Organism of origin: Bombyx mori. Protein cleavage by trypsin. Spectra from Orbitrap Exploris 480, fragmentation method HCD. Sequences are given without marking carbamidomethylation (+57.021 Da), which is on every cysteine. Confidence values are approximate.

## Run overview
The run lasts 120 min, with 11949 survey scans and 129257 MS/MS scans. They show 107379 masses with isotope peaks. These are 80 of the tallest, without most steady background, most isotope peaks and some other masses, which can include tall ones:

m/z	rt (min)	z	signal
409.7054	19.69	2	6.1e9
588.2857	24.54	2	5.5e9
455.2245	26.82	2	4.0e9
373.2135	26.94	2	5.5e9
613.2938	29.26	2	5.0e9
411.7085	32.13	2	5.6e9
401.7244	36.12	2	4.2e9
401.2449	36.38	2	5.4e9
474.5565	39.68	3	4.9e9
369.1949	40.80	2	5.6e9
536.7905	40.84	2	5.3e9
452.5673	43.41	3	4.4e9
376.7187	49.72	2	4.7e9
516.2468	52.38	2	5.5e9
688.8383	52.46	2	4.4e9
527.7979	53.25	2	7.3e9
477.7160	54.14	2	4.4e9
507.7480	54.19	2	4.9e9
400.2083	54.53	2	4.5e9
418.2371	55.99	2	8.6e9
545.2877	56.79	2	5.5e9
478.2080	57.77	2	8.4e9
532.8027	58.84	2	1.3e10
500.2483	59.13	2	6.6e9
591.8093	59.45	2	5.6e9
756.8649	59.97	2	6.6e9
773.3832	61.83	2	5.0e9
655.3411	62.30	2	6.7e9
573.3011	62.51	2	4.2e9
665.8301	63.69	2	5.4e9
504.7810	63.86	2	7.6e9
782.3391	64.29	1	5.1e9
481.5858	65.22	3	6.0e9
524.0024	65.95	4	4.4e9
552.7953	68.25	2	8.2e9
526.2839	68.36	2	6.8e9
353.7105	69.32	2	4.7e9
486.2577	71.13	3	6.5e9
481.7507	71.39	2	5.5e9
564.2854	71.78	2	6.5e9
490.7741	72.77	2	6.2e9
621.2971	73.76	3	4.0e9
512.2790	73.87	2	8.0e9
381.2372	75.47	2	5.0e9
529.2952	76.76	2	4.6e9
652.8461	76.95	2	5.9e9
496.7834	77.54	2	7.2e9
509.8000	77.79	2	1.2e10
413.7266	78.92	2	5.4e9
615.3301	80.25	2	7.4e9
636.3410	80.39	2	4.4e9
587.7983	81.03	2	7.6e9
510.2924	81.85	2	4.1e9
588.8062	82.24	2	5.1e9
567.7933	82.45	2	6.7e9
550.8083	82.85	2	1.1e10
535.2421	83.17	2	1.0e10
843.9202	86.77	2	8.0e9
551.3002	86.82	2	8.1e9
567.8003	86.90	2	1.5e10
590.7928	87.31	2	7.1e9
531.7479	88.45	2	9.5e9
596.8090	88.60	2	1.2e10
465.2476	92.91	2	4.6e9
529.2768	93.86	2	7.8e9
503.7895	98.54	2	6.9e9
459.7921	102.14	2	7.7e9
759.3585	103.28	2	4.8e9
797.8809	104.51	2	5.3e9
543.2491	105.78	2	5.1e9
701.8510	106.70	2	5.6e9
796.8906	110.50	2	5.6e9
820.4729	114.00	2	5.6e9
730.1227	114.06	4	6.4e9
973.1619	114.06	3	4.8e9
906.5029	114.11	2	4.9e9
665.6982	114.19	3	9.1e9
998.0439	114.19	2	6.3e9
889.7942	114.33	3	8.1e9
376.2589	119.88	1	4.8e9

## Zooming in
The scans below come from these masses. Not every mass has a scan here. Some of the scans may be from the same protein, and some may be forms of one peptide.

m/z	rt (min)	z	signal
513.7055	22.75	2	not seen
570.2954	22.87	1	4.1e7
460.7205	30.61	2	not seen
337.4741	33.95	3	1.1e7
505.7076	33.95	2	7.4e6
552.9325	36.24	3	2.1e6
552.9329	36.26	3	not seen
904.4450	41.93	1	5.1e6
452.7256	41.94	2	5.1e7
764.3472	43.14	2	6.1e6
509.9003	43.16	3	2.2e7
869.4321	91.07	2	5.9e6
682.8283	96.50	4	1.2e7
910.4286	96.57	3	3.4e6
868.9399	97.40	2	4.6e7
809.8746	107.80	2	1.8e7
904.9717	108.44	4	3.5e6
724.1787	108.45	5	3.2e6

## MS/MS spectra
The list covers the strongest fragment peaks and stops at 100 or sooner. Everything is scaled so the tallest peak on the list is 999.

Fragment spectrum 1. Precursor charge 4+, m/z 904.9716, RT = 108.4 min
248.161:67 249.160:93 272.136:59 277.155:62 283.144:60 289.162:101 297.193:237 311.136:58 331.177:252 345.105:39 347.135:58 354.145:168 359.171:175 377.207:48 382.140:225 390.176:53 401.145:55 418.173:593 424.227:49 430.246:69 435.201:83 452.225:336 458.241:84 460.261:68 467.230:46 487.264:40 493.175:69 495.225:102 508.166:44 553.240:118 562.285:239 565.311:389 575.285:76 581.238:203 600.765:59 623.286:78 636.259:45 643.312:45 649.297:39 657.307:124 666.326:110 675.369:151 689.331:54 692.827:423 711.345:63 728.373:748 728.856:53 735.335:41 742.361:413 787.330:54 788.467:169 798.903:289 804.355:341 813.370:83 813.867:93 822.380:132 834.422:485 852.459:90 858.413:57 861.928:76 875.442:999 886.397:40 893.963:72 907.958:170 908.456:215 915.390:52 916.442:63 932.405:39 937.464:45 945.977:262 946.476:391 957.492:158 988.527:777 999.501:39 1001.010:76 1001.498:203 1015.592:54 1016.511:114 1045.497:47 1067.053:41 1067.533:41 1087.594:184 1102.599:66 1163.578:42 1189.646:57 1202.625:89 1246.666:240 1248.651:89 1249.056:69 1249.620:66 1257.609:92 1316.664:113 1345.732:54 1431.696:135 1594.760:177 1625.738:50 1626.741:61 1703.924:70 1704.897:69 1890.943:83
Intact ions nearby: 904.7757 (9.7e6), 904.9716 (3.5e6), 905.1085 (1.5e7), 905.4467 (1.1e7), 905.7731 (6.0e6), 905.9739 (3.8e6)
Explained peaks: 248.161 is y2 +TK, 377.207 is y3 +E, 562.285 is y5 +GQ, 675.369 is y6 +L, 1189.646 is y11, 1246.666 is y12 +G, 1345.732 is y13 +V, 852.459 is y17²⁺, 600.765 is b10²⁺, 657.307 is b11²⁺ +L, 692.827 is b12²⁺ +A, 742.361 is b13²⁺ +V, 798.903 is b14²⁺ +I, 834.422 is b15²⁺ +A, 907.958 is b16²⁺ +F, 957.492 is b17²⁺ +V, 354.145 is EHS internal, 359.171 is PGGF internal, 458.241 is PGGFV internal, 467.230 is LEHS internal, 908.456 is b16²⁺ 13C
Likeliest peptide: CLHLEHSEHGLAVIAFVPGGFVGSSNILLGQETK
Conf.: 99%
From: Short-chain dehydrogenase/reductase (BmSDR1, D4Q9I1)

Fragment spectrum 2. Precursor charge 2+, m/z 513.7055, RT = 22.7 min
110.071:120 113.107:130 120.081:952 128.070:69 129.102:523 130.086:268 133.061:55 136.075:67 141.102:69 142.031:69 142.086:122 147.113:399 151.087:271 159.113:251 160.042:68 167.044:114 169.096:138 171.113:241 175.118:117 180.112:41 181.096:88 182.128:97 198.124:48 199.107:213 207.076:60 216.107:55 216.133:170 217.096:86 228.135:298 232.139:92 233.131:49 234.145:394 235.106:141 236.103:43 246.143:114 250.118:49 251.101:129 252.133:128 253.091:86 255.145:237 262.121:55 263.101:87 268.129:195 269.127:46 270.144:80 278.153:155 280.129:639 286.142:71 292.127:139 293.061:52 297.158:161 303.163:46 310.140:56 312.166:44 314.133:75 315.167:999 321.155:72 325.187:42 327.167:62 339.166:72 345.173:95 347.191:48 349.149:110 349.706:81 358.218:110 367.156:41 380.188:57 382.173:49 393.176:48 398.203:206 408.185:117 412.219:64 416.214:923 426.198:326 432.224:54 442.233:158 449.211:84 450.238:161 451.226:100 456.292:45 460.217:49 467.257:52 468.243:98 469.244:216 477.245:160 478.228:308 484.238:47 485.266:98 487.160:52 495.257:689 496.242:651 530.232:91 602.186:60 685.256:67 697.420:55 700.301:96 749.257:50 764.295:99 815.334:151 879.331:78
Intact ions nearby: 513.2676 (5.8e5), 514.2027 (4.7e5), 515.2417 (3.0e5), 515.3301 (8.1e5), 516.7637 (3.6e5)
Explained peaks: 147.113 is y1 +K, 278.153 is y2 +M, 393.176 is y3 +D, 530.232 is y4 +H, 764.295 is y6 +SM(ox), 879.331 is y7 +D, 263.101 is b2 +FD, 749.257 is b6, 129.102 is y1-H2O, 130.086 is y1-NH3, 700.301 is y6-CH4SO, 815.334 is y7-CH4SO, 685.256 is b6-CH4SO, 235.106 is a2, 110.071 is imm(H), 120.081 is imm(F)
Likeliest peptide: FDSM(ox)HDMK
Conf.: 99%
From: Short-chain dehydrogenase/reductase (BmSDR1, D4Q9I1)

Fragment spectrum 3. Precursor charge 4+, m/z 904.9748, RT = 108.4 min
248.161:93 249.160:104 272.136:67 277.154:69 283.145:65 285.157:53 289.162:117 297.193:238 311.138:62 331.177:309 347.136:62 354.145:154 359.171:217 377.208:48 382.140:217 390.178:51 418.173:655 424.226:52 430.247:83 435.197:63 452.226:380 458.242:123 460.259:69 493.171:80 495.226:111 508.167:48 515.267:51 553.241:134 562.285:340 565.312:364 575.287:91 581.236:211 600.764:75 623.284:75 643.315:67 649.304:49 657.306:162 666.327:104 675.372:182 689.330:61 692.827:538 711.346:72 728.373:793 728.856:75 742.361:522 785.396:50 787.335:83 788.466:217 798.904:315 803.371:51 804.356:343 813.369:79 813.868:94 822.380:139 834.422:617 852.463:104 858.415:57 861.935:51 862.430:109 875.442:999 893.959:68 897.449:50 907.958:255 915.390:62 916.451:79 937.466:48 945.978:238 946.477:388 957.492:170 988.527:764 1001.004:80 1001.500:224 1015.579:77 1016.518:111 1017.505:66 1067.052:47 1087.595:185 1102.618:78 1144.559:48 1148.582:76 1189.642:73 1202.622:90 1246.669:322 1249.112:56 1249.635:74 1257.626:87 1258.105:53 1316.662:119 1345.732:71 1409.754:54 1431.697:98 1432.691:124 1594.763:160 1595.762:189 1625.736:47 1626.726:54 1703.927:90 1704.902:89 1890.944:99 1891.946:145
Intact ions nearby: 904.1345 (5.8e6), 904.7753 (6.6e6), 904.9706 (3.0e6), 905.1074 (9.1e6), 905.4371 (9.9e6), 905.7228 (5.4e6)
The same precursor as scan 1 and at about the same time. Shared peaks include that scan's y2, y3, y5, y6, y11, y12, y13 and y17²⁺.
Explained peaks: 248.161 is y2 +TK, 377.208 is y3 +E, 562.285 is y5 +GQ, 675.372 is y6 +L, 788.466 is y7 +L, 1015.579 is y9 +NI, 1102.618 is y10 +S, 1189.642 is y11 +S, 1246.669 is y12 +G, 1345.732 is y13 +V, 1703.927 is y17, 852.463 is y17²⁺, 600.764 is b10²⁺, 657.306 is b11²⁺ +L, 692.827 is b12²⁺ +A, 742.361 is b13²⁺ +V, 798.904 is b14²⁺ +I, 834.422 is b15²⁺ +A, 907.958 is b16²⁺ +F, 957.492 is b17²⁺ +V, 1249.112 is b24-H2O²⁺, 354.145 is EHS internal, 359.171 is PGGF internal, 458.242 is PGGFV internal
Likeliest peptide: CLHLEHSEHGLAVIAFVPGGFVGSSNILLGQETK
Conf.: 99%
From: Short-chain dehydrogenase/reductase (BmSDR1, D4Q9I1)

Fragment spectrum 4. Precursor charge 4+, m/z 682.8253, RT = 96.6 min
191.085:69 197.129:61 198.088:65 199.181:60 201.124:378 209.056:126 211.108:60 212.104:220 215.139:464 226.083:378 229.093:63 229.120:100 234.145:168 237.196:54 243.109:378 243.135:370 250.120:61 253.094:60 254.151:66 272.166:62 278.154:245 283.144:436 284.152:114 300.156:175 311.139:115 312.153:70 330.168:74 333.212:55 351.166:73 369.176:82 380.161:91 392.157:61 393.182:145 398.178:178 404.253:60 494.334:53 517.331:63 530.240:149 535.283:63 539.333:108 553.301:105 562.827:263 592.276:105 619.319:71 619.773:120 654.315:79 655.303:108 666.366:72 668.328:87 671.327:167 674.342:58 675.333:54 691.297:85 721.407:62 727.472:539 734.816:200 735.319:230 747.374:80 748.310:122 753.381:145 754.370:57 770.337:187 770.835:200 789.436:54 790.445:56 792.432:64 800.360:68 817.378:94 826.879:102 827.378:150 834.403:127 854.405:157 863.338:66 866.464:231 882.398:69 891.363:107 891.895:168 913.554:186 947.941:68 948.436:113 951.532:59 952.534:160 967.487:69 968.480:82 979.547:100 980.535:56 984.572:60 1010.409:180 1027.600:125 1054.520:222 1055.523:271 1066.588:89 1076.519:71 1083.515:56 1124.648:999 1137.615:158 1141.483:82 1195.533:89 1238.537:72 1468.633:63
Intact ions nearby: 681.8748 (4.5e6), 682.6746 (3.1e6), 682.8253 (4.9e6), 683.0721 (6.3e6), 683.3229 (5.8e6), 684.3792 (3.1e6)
Relative to scan 2, this peptide measures about 1701.88 Da heavier. The peaks in common include scan 2's y2, y3 and y4.
Explained peaks: 278.154 is y2 +MK, 393.182 is y3 +D, 530.240 is y4 +H, 748.310 is y6 +SM, 863.338 is y7 +D, 1010.409 is y8 +F, 1195.533 is y10 +GK, 691.297 is y12²⁺ +GE, 1468.633 is y13 +S, 734.816 is y13²⁺, 770.337 is y14²⁺ +A, 826.879 is y15²⁺ +L, 947.941 is y17²⁺ +LE, 800.360 is y21³⁺, 243.135 is b2 +IE, 330.168 is b3 +S, 671.327 is b6 +LNN, 834.403 is b7 +Y, 1076.519 is b9 +LE, 882.398 is y16-H2O²⁺, 312.153 is b3-H2O, 654.315 is b6-NH3, 817.378 is b7-NH3, 215.139 is a2, 392.157 is NNY internal, 735.319 is y13²⁺ 13C, 770.835 is y14²⁺ 13C, 827.378 is y15²⁺ 13C, 948.436 is y17²⁺ 13C
Likeliest peptide: IESLNNYLELASGEGKFDSMHDMK
Conf.: 90%
From: Short-chain dehydrogenase/reductase (BmSDR1, D4Q9I1)

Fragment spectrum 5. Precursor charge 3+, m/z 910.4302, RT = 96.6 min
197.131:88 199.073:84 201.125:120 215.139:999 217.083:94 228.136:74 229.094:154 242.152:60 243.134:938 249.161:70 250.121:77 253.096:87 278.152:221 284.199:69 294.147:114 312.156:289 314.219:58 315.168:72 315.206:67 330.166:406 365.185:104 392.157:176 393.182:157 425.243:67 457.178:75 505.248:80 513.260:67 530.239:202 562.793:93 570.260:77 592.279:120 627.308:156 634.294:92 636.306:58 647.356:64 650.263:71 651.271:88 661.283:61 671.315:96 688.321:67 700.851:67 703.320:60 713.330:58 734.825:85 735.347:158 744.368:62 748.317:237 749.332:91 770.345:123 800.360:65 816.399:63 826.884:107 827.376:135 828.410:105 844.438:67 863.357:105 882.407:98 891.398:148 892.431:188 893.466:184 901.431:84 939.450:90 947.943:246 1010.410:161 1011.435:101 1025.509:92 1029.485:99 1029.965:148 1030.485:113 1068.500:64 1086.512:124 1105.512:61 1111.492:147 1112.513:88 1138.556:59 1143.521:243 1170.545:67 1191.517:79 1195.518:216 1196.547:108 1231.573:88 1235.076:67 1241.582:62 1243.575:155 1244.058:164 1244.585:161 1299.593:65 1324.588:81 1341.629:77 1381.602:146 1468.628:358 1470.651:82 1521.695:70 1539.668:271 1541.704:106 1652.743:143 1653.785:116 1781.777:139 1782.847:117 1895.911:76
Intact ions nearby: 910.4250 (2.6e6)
Explained peaks: 278.152 is y2 +MK, 393.182 is y3 +D, 530.239 is y4 +H, 661.283 is y5 +M, 748.317 is y6 +S, 1010.410 is y8 +FD, 1195.518 is y10 +GK, 1324.588 is y11 +E, 1381.602 is y12 +G, 1468.628 is y13 +S, 734.825 is y13²⁺, 1539.668 is y14 +A, 770.345 is y14²⁺, 1652.743 is y15 +L, 826.884 is y15²⁺, 1781.777 is y16 +E, 891.398 is y16²⁺, 947.943 is y17²⁺ +L, 1029.485 is y18²⁺ +Y, 1143.521 is y20²⁺ +NN, 1243.575 is y22²⁺ +SL, 243.134 is b2 +IE, 330.166 is b3 +S, 882.407 is y16-H2O²⁺, 1235.076 is y22-NH3²⁺, 1299.593 is y23-NH3²⁺, 312.156 is b3-H2O, 425.243 is b4-H2O, 816.399 is b7-H2O, 1025.509 is b19-H2O²⁺, 215.139 is a2, 199.073 is ES-H2O internal, 201.125 is SL internal, 217.083 is ES internal, 228.136 is LN internal, 229.094 is NN internal, 253.096 is HD internal, 315.168 is SLN internal, 392.157 is NNY internal
Likeliest peptide: IESLNNYLELASGEGKFDSMHDMK isolated at M+1
Conf.: 99%
From: Short-chain dehydrogenase/reductase (BmSDR1, D4Q9I1)

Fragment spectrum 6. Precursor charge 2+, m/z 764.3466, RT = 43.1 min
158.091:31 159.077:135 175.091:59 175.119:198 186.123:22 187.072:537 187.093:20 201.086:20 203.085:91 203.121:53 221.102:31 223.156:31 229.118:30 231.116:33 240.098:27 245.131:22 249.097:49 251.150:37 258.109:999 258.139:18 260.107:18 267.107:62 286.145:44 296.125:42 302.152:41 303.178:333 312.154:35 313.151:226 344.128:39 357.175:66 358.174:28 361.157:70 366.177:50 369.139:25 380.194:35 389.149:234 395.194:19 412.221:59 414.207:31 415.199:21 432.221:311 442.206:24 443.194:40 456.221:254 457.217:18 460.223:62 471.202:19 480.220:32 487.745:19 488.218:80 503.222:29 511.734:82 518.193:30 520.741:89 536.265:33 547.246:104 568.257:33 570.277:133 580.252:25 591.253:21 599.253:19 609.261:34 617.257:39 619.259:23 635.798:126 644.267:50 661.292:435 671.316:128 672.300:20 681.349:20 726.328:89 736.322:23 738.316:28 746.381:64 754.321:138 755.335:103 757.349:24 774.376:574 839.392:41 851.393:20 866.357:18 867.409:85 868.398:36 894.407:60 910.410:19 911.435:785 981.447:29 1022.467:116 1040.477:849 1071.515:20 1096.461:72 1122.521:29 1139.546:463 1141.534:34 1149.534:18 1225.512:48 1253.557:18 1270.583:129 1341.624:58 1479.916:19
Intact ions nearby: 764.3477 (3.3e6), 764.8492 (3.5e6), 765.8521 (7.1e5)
Explained peaks: 175.119 is y1 +R, 303.178 is y2 +Q, 432.221 is y3 +E, 547.246 is y4 +D, 661.292 is y5 +N, 774.376 is y6 +L, 911.435 is y7 +H, 456.221 is y7²⁺, 1040.477 is y8 +E, 520.741 is y8²⁺, 1139.546 is y9 +V, 570.277 is y9²⁺, 1270.583 is y10 +M, 635.798 is y10²⁺, 1341.624 is y11 +A, 671.316 is y11²⁺, 187.072 is b2 +GE, 258.109 is b3 +A, 389.149 is b4 +M, 488.218 is b5 +V, 617.257 is b6 +E, 754.321 is b7 +H, 867.409 is b8 +L, 981.447 is b9 +N, 1225.512 is b11 +DE, 158.091 is y1-NH3, 414.207 is y3-H2O, 644.267 is y5-NH3, 757.349 is y6-NH3, 894.407 is y7-NH3, 1022.467 is y8-H2O, 511.734 is y8-H2O²⁺, 1122.521 is y9-NH3, 1253.557 is y10-NH3, 240.098 is b3-H2O, 599.253 is b6-H2O, 159.077 is a2, 361.157 is a4, 460.223 is a5, 726.328 is a7, 755.335 is prec-H2O²⁺, 175.091 is AM-CO internal, 201.086 is EA internal, 203.085 is AM internal, 203.121 is MV-CO internal, 223.156 is HL-CO internal, 229.118 is VE internal, 231.116 is MV internal, 249.097 is EH-H2O internal, 251.150 is HL internal, 267.107 is EH internal, 302.152 is AMV internal, 366.177 is VEH internal, 380.194 is EHL internal, 480.220 is HLND internal
Likeliest peptide: GEAMVEHLNDEQR
Conf.: 99%
From: Short-chain dehydrogenase/reductase (BmSDR1, D4Q9I1)

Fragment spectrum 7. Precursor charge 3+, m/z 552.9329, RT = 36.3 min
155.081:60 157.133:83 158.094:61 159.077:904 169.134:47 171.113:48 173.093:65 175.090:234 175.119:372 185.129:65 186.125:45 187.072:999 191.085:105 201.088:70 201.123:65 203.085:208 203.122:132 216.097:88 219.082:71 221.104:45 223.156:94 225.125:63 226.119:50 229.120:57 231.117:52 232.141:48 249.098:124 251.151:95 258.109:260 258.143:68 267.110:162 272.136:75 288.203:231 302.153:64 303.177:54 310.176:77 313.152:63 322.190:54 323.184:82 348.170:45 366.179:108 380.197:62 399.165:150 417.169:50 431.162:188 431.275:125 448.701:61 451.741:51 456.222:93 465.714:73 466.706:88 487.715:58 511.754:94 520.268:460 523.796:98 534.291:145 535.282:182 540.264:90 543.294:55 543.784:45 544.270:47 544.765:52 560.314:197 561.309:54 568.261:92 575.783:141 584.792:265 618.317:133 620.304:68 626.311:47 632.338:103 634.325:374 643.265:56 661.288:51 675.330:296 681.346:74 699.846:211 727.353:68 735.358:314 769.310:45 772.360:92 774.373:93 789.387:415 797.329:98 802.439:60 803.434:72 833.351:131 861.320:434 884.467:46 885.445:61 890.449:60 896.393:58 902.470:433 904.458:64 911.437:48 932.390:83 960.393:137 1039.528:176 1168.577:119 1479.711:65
Explained peaks: 431.275 is y3 +QRK, 560.314 is y4 +E, 789.387 is y6 +ND, 902.470 is y7 +L, 451.741 is y7²⁺, 1039.528 is y8 +H, 520.268 is y8²⁺, 1168.577 is y9 +E, 584.792 is y9²⁺, 634.325 is y10²⁺ +V, 699.846 is y11²⁺ +M, 735.358 is y12²⁺ +A, 187.072 is b2 +GE, 258.109 is b3 +A, 543.294 is y4-NH3, 772.360 is y6-NH3, 884.467 is y7-H2O, 885.445 is y7-NH3, 511.754 is y8-NH3²⁺, 575.783 is y9-H2O²⁺, 159.077 is a2, 173.093 is EA-CO internal, 175.090 is AM-CO internal, 201.088 is EA internal, 201.123 is VE-CO internal, 203.085 is AM internal, 203.122 is MV-CO internal, 223.156 is HL-CO internal, 229.120 is VE internal, 231.117 is MV internal, 249.098 is EH-H2O internal, 251.151 is HL internal, 267.110 is EH internal, 302.153 is AMV internal, 348.170 is VEH-H2O internal, 366.179 is VEH internal
Likeliest peptide: GEAMVEHLNDEQRK isolated at M+1
Conf.: 99%
From: Short-chain dehydrogenase/reductase (BmSDR1, D4Q9I1)

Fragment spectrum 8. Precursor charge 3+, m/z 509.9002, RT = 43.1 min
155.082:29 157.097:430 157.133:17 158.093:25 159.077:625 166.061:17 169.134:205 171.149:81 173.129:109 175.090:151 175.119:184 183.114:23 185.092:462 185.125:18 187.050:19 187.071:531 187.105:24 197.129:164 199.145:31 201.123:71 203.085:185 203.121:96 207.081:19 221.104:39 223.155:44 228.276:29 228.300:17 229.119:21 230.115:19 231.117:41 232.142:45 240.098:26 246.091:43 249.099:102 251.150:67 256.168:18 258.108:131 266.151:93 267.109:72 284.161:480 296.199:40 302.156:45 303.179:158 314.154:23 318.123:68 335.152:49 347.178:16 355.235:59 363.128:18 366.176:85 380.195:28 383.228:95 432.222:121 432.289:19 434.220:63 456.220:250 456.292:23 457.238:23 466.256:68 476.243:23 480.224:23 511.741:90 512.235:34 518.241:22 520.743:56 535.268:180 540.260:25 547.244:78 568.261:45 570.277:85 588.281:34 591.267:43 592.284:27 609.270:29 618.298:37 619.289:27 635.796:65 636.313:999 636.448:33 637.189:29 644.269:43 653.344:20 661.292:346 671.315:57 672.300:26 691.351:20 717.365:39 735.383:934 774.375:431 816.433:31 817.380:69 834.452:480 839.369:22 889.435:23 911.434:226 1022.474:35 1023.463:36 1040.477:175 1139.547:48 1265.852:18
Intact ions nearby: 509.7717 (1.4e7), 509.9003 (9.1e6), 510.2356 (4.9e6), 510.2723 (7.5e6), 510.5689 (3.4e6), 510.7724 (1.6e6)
Same neutral mass as scan 6, at another charge and at about the same time. Recurring here: scan 6's y7, y7²⁺, y8, y8²⁺, y9, y9²⁺, y10²⁺ and y11²⁺.
Explained peaks: 175.119 is y1 +R, 303.179 is y2 +Q, 432.222 is y3 +E, 547.244 is y4 +D, 661.292 is y5 +N, 774.375 is y6 +L, 911.434 is y7 +H, 456.220 is y7²⁺, 1040.477 is y8 +E, 520.743 is y8²⁺, 1139.547 is y9 +V, 570.277 is y9²⁺, 635.796 is y10²⁺ +M, 671.315 is y11²⁺ +A, 187.071 is b2 +GE, 258.108 is b3 +A, 158.093 is y1-NH3, 644.269 is y5-NH3, 1022.474 is y8-H2O, 511.741 is y8-H2O²⁺, 240.098 is b3-H2O, 159.077 is a2, 230.115 is a3, 302.156 is AMV internal, 366.176 is VEH internal, 380.195 is EHL internal, 480.224 is HLND internal
Likeliest peptide: GEAMVEHLNDEQR
Conf.: 99%
From: Short-chain dehydrogenase/reductase (BmSDR1, D4Q9I1)
Further peaks fit a co-eluting peptide: SPVVTTVCR/2 at m/z 509.77, with 185.092 is b2, 284.161 is b3, 335.152 is y2, 383.228 is b4, 434.220 is y3, 535.268 is y4, 636.313 is y5, 735.383 is y6, 834.452 is y7

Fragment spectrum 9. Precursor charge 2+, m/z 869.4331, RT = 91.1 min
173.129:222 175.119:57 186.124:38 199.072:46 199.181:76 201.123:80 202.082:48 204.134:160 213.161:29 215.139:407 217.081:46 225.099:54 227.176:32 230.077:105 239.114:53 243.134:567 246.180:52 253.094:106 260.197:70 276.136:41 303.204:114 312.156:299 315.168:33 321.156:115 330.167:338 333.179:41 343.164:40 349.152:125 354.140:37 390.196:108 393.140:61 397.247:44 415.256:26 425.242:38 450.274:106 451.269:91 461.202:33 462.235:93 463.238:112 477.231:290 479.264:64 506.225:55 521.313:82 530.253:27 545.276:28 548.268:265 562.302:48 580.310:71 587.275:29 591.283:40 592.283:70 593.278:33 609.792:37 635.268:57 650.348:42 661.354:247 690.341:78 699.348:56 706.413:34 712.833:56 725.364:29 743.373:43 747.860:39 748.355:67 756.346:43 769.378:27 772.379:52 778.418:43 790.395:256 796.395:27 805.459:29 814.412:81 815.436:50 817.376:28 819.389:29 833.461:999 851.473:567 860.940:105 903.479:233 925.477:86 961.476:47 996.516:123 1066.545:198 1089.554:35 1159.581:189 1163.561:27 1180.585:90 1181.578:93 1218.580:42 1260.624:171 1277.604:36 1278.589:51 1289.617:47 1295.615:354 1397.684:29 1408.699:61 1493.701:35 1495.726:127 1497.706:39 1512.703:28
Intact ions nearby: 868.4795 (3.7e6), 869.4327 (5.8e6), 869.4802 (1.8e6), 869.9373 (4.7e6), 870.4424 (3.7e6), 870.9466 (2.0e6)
Explained peaks: 204.134 is y2 +GK, 333.179 is y3 +E, 390.196 is y4 +G, 477.231 is y5 +S, 548.268 is y6 +A, 661.354 is y7 +L, 790.395 is y8 +E, 903.479 is y9 +L, 1066.545 is y10 +Y, 1180.585 is y11 +N, 1295.615 is y12 +N(deam), 1408.699 is y13 +L, 1495.726 is y14 +S, 243.134 is b2 +IE, 330.167 is b3 +S, 186.124 is y2-H2O, 315.168 is y3-H2O, 530.253 is y6-H2O, 772.379 is y8-H2O, 1163.561 is y11-NH3, 1277.604 is y12-H2O, 1278.589 is y12-NH3, 312.156 is b3-H2O, 425.242 is b4-H2O, 817.376 is b7-H2O, 215.139 is a2, 173.129 is SL-CO internal, 199.072 is ES-H2O internal, 201.123 is SL internal, 202.082 is N(deam)N-CO internal, 217.081 is ES internal, 230.077 is N(deam)N internal, 343.164 is LN(deam)N internal, 393.140 is N(deam)NY internal, 506.225 is LN(deam)NY internal, 1181.578 is y11 13C
Likeliest peptide: IESLN(deam)NYLELASGEGK
Conf.: 65%
Lower-ranked matches: IESLNN(deam)YLELASGEGK [35%]
Same sequence; the site is what is uncertain.
From: Short-chain dehydrogenase/reductase (BmSDR1, D4Q9I1)

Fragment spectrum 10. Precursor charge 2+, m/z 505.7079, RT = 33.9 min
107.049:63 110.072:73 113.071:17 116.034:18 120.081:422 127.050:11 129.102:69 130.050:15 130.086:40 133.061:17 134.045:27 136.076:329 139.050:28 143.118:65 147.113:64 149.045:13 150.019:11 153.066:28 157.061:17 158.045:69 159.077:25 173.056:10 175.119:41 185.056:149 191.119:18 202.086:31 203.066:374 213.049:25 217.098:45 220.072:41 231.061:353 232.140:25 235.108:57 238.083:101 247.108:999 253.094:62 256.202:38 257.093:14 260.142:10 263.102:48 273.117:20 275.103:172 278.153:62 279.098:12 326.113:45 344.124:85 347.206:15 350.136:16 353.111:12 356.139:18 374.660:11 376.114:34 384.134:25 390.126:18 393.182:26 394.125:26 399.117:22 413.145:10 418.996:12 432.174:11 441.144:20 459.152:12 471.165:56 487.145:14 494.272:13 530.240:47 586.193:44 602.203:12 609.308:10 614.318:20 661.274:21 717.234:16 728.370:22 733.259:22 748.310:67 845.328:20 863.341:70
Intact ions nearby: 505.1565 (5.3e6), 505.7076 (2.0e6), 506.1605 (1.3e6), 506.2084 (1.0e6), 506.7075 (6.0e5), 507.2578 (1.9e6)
Compared with scan 2, this peptide measures about 16.00 Da lighter. Recurring here: scan 2's b2, y1, y2, y3 and y4. Shifted by that mass: scan 2's b6 to 733.259, y6 to 748.310, y7 to 863.341.
Explained peaks: 147.113 is y1 +K, 278.153 is y2 +M, 393.182 is y3 +D, 530.240 is y4 +H, 661.274 is y5 +M, 748.310 is y6 +S, 374.660 is y6²⁺, 863.341 is y7 +D, 432.174 is y7²⁺, 263.102 is b2 +FD, 350.136 is b3 +S, 733.259 is b6 +MHD, 129.102 is y1-H2O, 130.086 is y1-NH3, 260.142 is y2-H2O, 845.328 is y7-H2O, 235.108 is a2, 356.139 is SMH internal, 384.134 is MHD internal, 471.165 is DSMH internal, 110.072 is imm(H), 120.081 is imm(F)
Likeliest peptide: FDSMHDMK
Conf.: 99%
From: Short-chain dehydrogenase/reductase (BmSDR1, D4Q9I1)

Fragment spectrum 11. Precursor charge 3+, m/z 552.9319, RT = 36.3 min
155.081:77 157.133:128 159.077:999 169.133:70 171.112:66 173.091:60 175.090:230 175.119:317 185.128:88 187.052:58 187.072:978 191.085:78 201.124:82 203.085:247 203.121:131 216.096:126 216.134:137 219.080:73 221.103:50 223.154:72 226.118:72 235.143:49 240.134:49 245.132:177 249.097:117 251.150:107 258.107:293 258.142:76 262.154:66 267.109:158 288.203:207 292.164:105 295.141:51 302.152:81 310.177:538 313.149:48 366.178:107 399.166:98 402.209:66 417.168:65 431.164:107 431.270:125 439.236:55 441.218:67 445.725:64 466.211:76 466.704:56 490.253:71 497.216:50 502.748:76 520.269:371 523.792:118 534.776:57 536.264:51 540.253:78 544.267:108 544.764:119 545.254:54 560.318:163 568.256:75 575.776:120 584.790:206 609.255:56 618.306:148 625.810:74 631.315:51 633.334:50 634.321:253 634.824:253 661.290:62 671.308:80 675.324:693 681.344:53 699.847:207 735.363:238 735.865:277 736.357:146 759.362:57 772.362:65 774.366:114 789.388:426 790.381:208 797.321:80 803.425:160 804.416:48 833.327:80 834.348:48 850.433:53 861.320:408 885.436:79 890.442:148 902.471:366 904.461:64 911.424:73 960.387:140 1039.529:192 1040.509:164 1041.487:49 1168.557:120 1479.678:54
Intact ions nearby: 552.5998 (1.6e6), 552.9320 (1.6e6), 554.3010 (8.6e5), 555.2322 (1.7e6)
Explained peaks: 431.270 is y3 +QRK, 560.318 is y4 +E, 789.388 is y6 +ND, 902.471 is y7 +L, 1039.529 is y8 +H, 520.269 is y8²⁺, 1168.557 is y9 +E, 584.790 is y9²⁺, 634.321 is y10²⁺ +V, 699.847 is y11²⁺ +M, 735.363 is y12²⁺ +A, 187.072 is b2 +GE, 258.107 is b3 +A, 772.362 is y6-NH3, 885.436 is y7-NH3, 575.776 is y9-H2O²⁺, 625.810 is y10-NH3²⁺, 159.077 is a2, 302.152 is AMV internal, 366.178 is VEH internal, 497.216 is MVEH internal, 634.824 is y10²⁺ 13C, 735.865 is y12²⁺ 13C
Likeliest peptide: GEAMVEHLNDEQRK isolated at M+1
Conf.: 99%
From: Short-chain dehydrogenase/reductase (BmSDR1, D4Q9I1)

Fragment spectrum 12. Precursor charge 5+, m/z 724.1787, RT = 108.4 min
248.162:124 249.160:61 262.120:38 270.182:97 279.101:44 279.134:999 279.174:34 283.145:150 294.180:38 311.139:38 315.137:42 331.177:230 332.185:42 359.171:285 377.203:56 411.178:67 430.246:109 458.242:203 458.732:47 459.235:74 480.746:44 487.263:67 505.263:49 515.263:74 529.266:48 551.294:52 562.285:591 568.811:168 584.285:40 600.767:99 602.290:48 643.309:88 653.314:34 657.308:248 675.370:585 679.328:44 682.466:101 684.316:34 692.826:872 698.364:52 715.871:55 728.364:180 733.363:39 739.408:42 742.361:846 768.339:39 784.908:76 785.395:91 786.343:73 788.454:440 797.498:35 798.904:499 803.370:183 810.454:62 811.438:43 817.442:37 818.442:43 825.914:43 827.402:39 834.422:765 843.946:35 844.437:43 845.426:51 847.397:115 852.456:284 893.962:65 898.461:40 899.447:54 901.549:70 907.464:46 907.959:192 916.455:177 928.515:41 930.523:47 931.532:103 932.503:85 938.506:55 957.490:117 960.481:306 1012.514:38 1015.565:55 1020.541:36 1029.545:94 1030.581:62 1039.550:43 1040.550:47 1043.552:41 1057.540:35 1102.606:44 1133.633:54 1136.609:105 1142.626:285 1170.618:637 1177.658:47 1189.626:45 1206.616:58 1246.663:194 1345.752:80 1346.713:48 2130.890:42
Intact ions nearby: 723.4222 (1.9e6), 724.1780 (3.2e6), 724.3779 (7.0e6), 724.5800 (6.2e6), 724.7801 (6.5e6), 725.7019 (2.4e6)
Same neutral mass as scan 1, at another charge and at about the same time. Recurring here: scan 1's b16²⁺, b17²⁺, y2, y3, y5, y6, y12 and y17²⁺.
Explained peaks: 248.162 is y2 +TK, 377.203 is y3 +E, 505.263 is y4 +Q, 562.285 is y5 +G, 675.370 is y6 +L, 788.454 is y7 +L, 1102.606 is y10 +SNI, 1246.663 is y12 +GS, 852.456 is y17²⁺, 411.178 is b3 +CLH, 653.314 is b5 +LE, 600.767 is b10²⁺, 657.308 is b11²⁺ +L, 692.826 is b12²⁺ +A, 742.361 is b13²⁺ +V, 798.904 is b14²⁺ +I, 834.422 is b15²⁺ +A, 907.959 is b16²⁺ +F, 957.490 is b17²⁺ +V, 843.946 is y17-NH3²⁺, 733.363 is b13-H2O²⁺, 262.120 is GGF internal, 359.171 is PGGF internal, 458.242 is PGGFV internal, 515.263 is PGGFVG internal
Likeliest peptide: CLHLEHSEHGLAVIAFVPGGFVGSSNILLGQETK
Conf.: 99%
From: Short-chain dehydrogenase/reductase (BmSDR1, D4Q9I1)

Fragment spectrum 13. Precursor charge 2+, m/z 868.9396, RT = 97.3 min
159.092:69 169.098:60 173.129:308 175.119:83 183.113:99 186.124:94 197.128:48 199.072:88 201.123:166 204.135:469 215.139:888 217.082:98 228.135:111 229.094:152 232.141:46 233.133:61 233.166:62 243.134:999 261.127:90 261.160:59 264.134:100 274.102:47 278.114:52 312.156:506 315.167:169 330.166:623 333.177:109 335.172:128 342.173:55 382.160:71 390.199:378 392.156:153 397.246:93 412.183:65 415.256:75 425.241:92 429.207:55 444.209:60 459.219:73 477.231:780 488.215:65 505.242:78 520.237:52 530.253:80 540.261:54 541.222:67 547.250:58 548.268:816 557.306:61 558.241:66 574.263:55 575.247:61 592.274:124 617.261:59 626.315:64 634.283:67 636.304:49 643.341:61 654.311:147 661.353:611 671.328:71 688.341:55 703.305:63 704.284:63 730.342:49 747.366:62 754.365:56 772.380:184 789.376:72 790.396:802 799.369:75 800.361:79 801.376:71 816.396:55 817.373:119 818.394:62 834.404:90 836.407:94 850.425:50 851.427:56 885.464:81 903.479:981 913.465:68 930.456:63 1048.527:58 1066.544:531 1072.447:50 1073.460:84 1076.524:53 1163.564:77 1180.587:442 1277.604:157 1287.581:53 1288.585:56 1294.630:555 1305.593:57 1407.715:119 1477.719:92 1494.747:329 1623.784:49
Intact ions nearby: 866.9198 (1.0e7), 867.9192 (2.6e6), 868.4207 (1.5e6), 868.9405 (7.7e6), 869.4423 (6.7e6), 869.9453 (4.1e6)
Relative to scan 4, the neutral mass is about 991.41 Da lighter. Recurring here: that scan's b2, b3, b7 and b9. Moved by the same mass: scan 4's y13 to 477.231 (y5 here).
Explained peaks: 204.135 is y2 +GK, 333.177 is y3 +E, 390.199 is y4 +G, 477.231 is y5 +S, 548.268 is y6 +A, 661.353 is y7 +L, 790.396 is y8 +E, 903.479 is y9 +L, 1066.544 is y10 +Y, 1180.587 is y11 +N, 1294.630 is y12 +N, 1407.715 is y13 +L, 1494.747 is y14 +S, 1623.784 is y15 +E, 243.134 is b2 +IE, 330.166 is b3 +S, 834.404 is b7, 1076.524 is b9 +LE, 186.124 is y2-H2O, 315.167 is y3-H2O, 459.219 is y5-H2O, 530.253 is y6-H2O, 643.341 is y7-H2O, 772.380 is y8-H2O, 885.464 is y9-H2O, 1048.527 is y10-H2O, 1163.564 is y11-NH3, 1277.604 is y12-NH3, 1477.719 is y14-NH3, 312.156 is b3-H2O, 425.241 is b4-H2O, 654.311 is b6-NH3, 816.396 is b7-H2O, 817.373 is b7-NH3, 930.456 is b8-NH3, 215.139 is a2, 173.129 is SL-CO internal, 183.113 is SL-H2O internal, 199.072 is ES-H2O internal, 201.123 is SL internal, 217.082 is ES internal, 228.135 is LN internal, 229.094 is NN internal, 274.102 is SGE internal, 278.114 is NY internal, 392.156 is NNY internal, 429.207 is SLNN internal, 444.209 is ESLN internal, 505.242 is LNNY internal, 520.237 is NYLE internal
Likeliest peptide: IESLNNYLELASGEGK
Conf.: 99%
From: Short-chain dehydrogenase/reductase (BmSDR1, D4Q9I1)

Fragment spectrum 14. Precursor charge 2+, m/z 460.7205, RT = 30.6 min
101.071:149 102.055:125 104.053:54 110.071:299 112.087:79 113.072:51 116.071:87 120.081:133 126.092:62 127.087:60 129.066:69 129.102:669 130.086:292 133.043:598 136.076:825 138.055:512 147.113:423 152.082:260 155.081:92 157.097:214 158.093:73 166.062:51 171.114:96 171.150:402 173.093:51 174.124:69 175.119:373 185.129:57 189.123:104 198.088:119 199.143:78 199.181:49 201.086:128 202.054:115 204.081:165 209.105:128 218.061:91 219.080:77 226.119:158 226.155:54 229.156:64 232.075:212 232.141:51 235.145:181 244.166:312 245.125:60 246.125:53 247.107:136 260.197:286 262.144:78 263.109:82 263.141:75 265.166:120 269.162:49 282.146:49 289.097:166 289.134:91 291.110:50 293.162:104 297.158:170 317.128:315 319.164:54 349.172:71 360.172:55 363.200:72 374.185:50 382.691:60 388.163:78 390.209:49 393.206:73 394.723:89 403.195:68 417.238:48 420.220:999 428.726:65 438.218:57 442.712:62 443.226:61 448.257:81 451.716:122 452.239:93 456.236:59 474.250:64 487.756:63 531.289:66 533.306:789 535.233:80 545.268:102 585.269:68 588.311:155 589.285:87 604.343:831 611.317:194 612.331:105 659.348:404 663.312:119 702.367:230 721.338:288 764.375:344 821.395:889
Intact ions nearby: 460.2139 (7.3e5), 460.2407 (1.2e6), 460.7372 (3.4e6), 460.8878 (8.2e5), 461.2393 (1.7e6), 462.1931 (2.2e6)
Explained peaks: 147.113 is y1 +K, 244.166 is y2 +P, 589.285 is y5 +DET, 702.367 is y6 +L, 219.080 is b2 +AM(ox), 129.102 is y1-H2O, 130.086 is y1-NH3, 226.155 is y2-H2O, 155.081 is b2-CH4SO, 428.726 is prec-CH4SO²⁺, 451.716 is prec-H2O²⁺, 102.055 is imm(E), 104.053 is imm(M)
Likeliest peptide: AM(ox)LDETPK
Conf.: 90%
From: Short-chain dehydrogenase/reductase (BmSDR1, D4Q9I1)
Further peaks fit a co-eluting peptide: VGCAIGTSR/2 at m/z 460.74, with 157.097 is b2, 175.119 is y1, 317.128 is b3, 363.200 is y3, 388.163 is b4, 420.220 is y4, 533.306 is y5, 604.343 is y6, 764.375 is y7, 821.395 is y8

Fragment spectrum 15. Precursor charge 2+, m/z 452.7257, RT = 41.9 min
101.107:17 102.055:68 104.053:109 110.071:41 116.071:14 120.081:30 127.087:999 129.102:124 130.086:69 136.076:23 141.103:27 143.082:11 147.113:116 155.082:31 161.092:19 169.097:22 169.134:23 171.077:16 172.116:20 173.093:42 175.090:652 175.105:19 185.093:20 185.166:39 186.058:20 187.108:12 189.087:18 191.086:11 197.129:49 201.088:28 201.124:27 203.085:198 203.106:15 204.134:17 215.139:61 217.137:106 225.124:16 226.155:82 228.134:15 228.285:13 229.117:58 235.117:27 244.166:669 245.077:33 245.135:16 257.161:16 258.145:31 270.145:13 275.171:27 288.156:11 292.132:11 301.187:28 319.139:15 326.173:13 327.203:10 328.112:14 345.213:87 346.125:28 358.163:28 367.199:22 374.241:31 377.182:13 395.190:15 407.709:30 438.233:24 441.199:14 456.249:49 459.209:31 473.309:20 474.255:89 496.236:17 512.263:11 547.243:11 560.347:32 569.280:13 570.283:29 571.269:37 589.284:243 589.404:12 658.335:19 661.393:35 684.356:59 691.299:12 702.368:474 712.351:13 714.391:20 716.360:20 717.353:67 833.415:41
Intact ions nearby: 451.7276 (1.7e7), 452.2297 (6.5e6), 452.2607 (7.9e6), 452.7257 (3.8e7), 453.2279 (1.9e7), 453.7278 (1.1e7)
Relative to scan 14, this peptide measures about 15.99 Da lighter. The peaks in common include that scan's y1, y2, y5 and y6. Moved by the same mass: that scan's b2 to 203.085.
Explained peaks: 147.113 is y1 +K, 244.166 is y2 +P, 345.213 is y3 +T, 474.255 is y4 +E, 589.284 is y5 +D, 702.368 is y6 +L, 833.415 is y7 +M, 203.085 is b2 +AM, 129.102 is y1-H2O, 130.086 is y1-NH3, 226.155 is y2-H2O, 327.203 is y3-H2O, 456.249 is y4-H2O, 229.117 is y4-NH3²⁺, 571.269 is y5-H2O, 684.356 is y6-H2O, 175.090 is a2, 245.077 is DE internal, 328.112 is DET-H2O internal, 346.125 is DET internal, 358.163 is LDE internal, 459.209 is LDET internal, 101.107 is imm(K), 102.055 is imm(E), 104.053 is imm(M)
Likeliest peptide: AMLDETPK
Conf.: 99%
From: Short-chain dehydrogenase/reductase (BmSDR1, D4Q9I1)

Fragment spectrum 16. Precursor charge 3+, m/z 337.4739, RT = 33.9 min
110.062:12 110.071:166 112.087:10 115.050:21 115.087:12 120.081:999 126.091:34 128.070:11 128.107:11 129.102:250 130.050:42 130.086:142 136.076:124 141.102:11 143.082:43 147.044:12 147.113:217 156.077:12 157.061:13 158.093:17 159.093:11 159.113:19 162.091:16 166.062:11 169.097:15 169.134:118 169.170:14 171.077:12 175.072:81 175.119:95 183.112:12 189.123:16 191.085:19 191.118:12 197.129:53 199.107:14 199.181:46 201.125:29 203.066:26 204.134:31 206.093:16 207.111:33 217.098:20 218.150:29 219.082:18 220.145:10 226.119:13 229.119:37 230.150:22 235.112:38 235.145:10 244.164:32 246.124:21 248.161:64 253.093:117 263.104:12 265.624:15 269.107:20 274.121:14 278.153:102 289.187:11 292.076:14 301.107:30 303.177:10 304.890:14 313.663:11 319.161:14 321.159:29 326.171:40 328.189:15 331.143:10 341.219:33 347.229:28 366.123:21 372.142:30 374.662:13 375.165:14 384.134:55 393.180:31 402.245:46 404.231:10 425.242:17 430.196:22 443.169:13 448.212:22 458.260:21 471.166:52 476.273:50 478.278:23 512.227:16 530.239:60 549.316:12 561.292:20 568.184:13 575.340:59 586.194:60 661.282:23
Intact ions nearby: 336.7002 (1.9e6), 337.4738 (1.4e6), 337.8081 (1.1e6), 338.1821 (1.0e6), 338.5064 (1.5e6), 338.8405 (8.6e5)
Same neutral mass as scan 10, in a different charge state and at about the same time. The peaks in common include that scan's b2, y1, y2, y3, y4, y5 and y6²⁺.
Explained peaks: 147.113 is y1 +K, 278.153 is y2 +M, 393.180 is y3 +D, 530.239 is y4 +H, 265.624 is y4²⁺, 661.282 is y5 +M, 331.143 is y5²⁺, 374.662 is y6²⁺ +S, 263.104 is b2 +FD, 129.102 is y1-H2O, 130.086 is y1-NH3, 512.227 is y4-H2O, 175.072 is DS-CO internal, 203.066 is DS internal, 253.093 is HD internal, 269.107 is MH internal, 384.134 is MHD internal, 471.166 is DSMH internal, 110.071 is imm(H), 120.081 is imm(F)
Likeliest peptide: FDSMHDMK
Conf.: 99%
From: Short-chain dehydrogenase/reductase (BmSDR1, D4Q9I1)

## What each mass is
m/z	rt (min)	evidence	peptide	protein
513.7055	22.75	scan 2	FDSM(ox)HDMK	BmSDR1
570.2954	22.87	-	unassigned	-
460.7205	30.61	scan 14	AM(ox)LDETPK	BmSDR1
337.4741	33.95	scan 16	FDSMHDMK	BmSDR1
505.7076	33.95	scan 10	FDSMHDMK	BmSDR1
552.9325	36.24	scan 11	GEAMVEHLNDEQRK isolated at M+1	BmSDR1
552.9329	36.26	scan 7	GEAMVEHLNDEQRK isolated at M+1	BmSDR1
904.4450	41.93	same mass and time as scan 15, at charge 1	AMLDETPK	BmSDR1
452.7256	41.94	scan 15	AMLDETPK	BmSDR1
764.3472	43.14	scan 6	GEAMVEHLNDEQR	BmSDR1
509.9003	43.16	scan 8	GEAMVEHLNDEQR	BmSDR1
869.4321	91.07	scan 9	IESLN(deam)NYLELASGEGK (site uncertain)	BmSDR1
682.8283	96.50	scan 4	IESLNNYLELASGEGKFDSMHDMK	BmSDR1
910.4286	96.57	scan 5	IESLNNYLELASGEGKFDSMHDMK isolated at M+1	BmSDR1
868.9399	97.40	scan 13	IESLNNYLELASGEGK	BmSDR1
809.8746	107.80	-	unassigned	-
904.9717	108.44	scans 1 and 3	CLHLEHSEHGLAVIAFVPGGFVGSSNILLGQETK	BmSDR1
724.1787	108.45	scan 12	CLHLEHSEHGLAVIAFVPGGFVGSSNILLGQETK	BmSDR1

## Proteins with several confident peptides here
- Scans 1, 2, 3, 4, 5, 6, 7, 8, 9, 10, 11, 12, 13, 14, 15 and 16: 7 peptides of Short-chain dehydrogenase/reductase (BmSDR1, D4Q9I1). These scans cover residues 175-222, 228-251 and 259-266 of its 306 residues.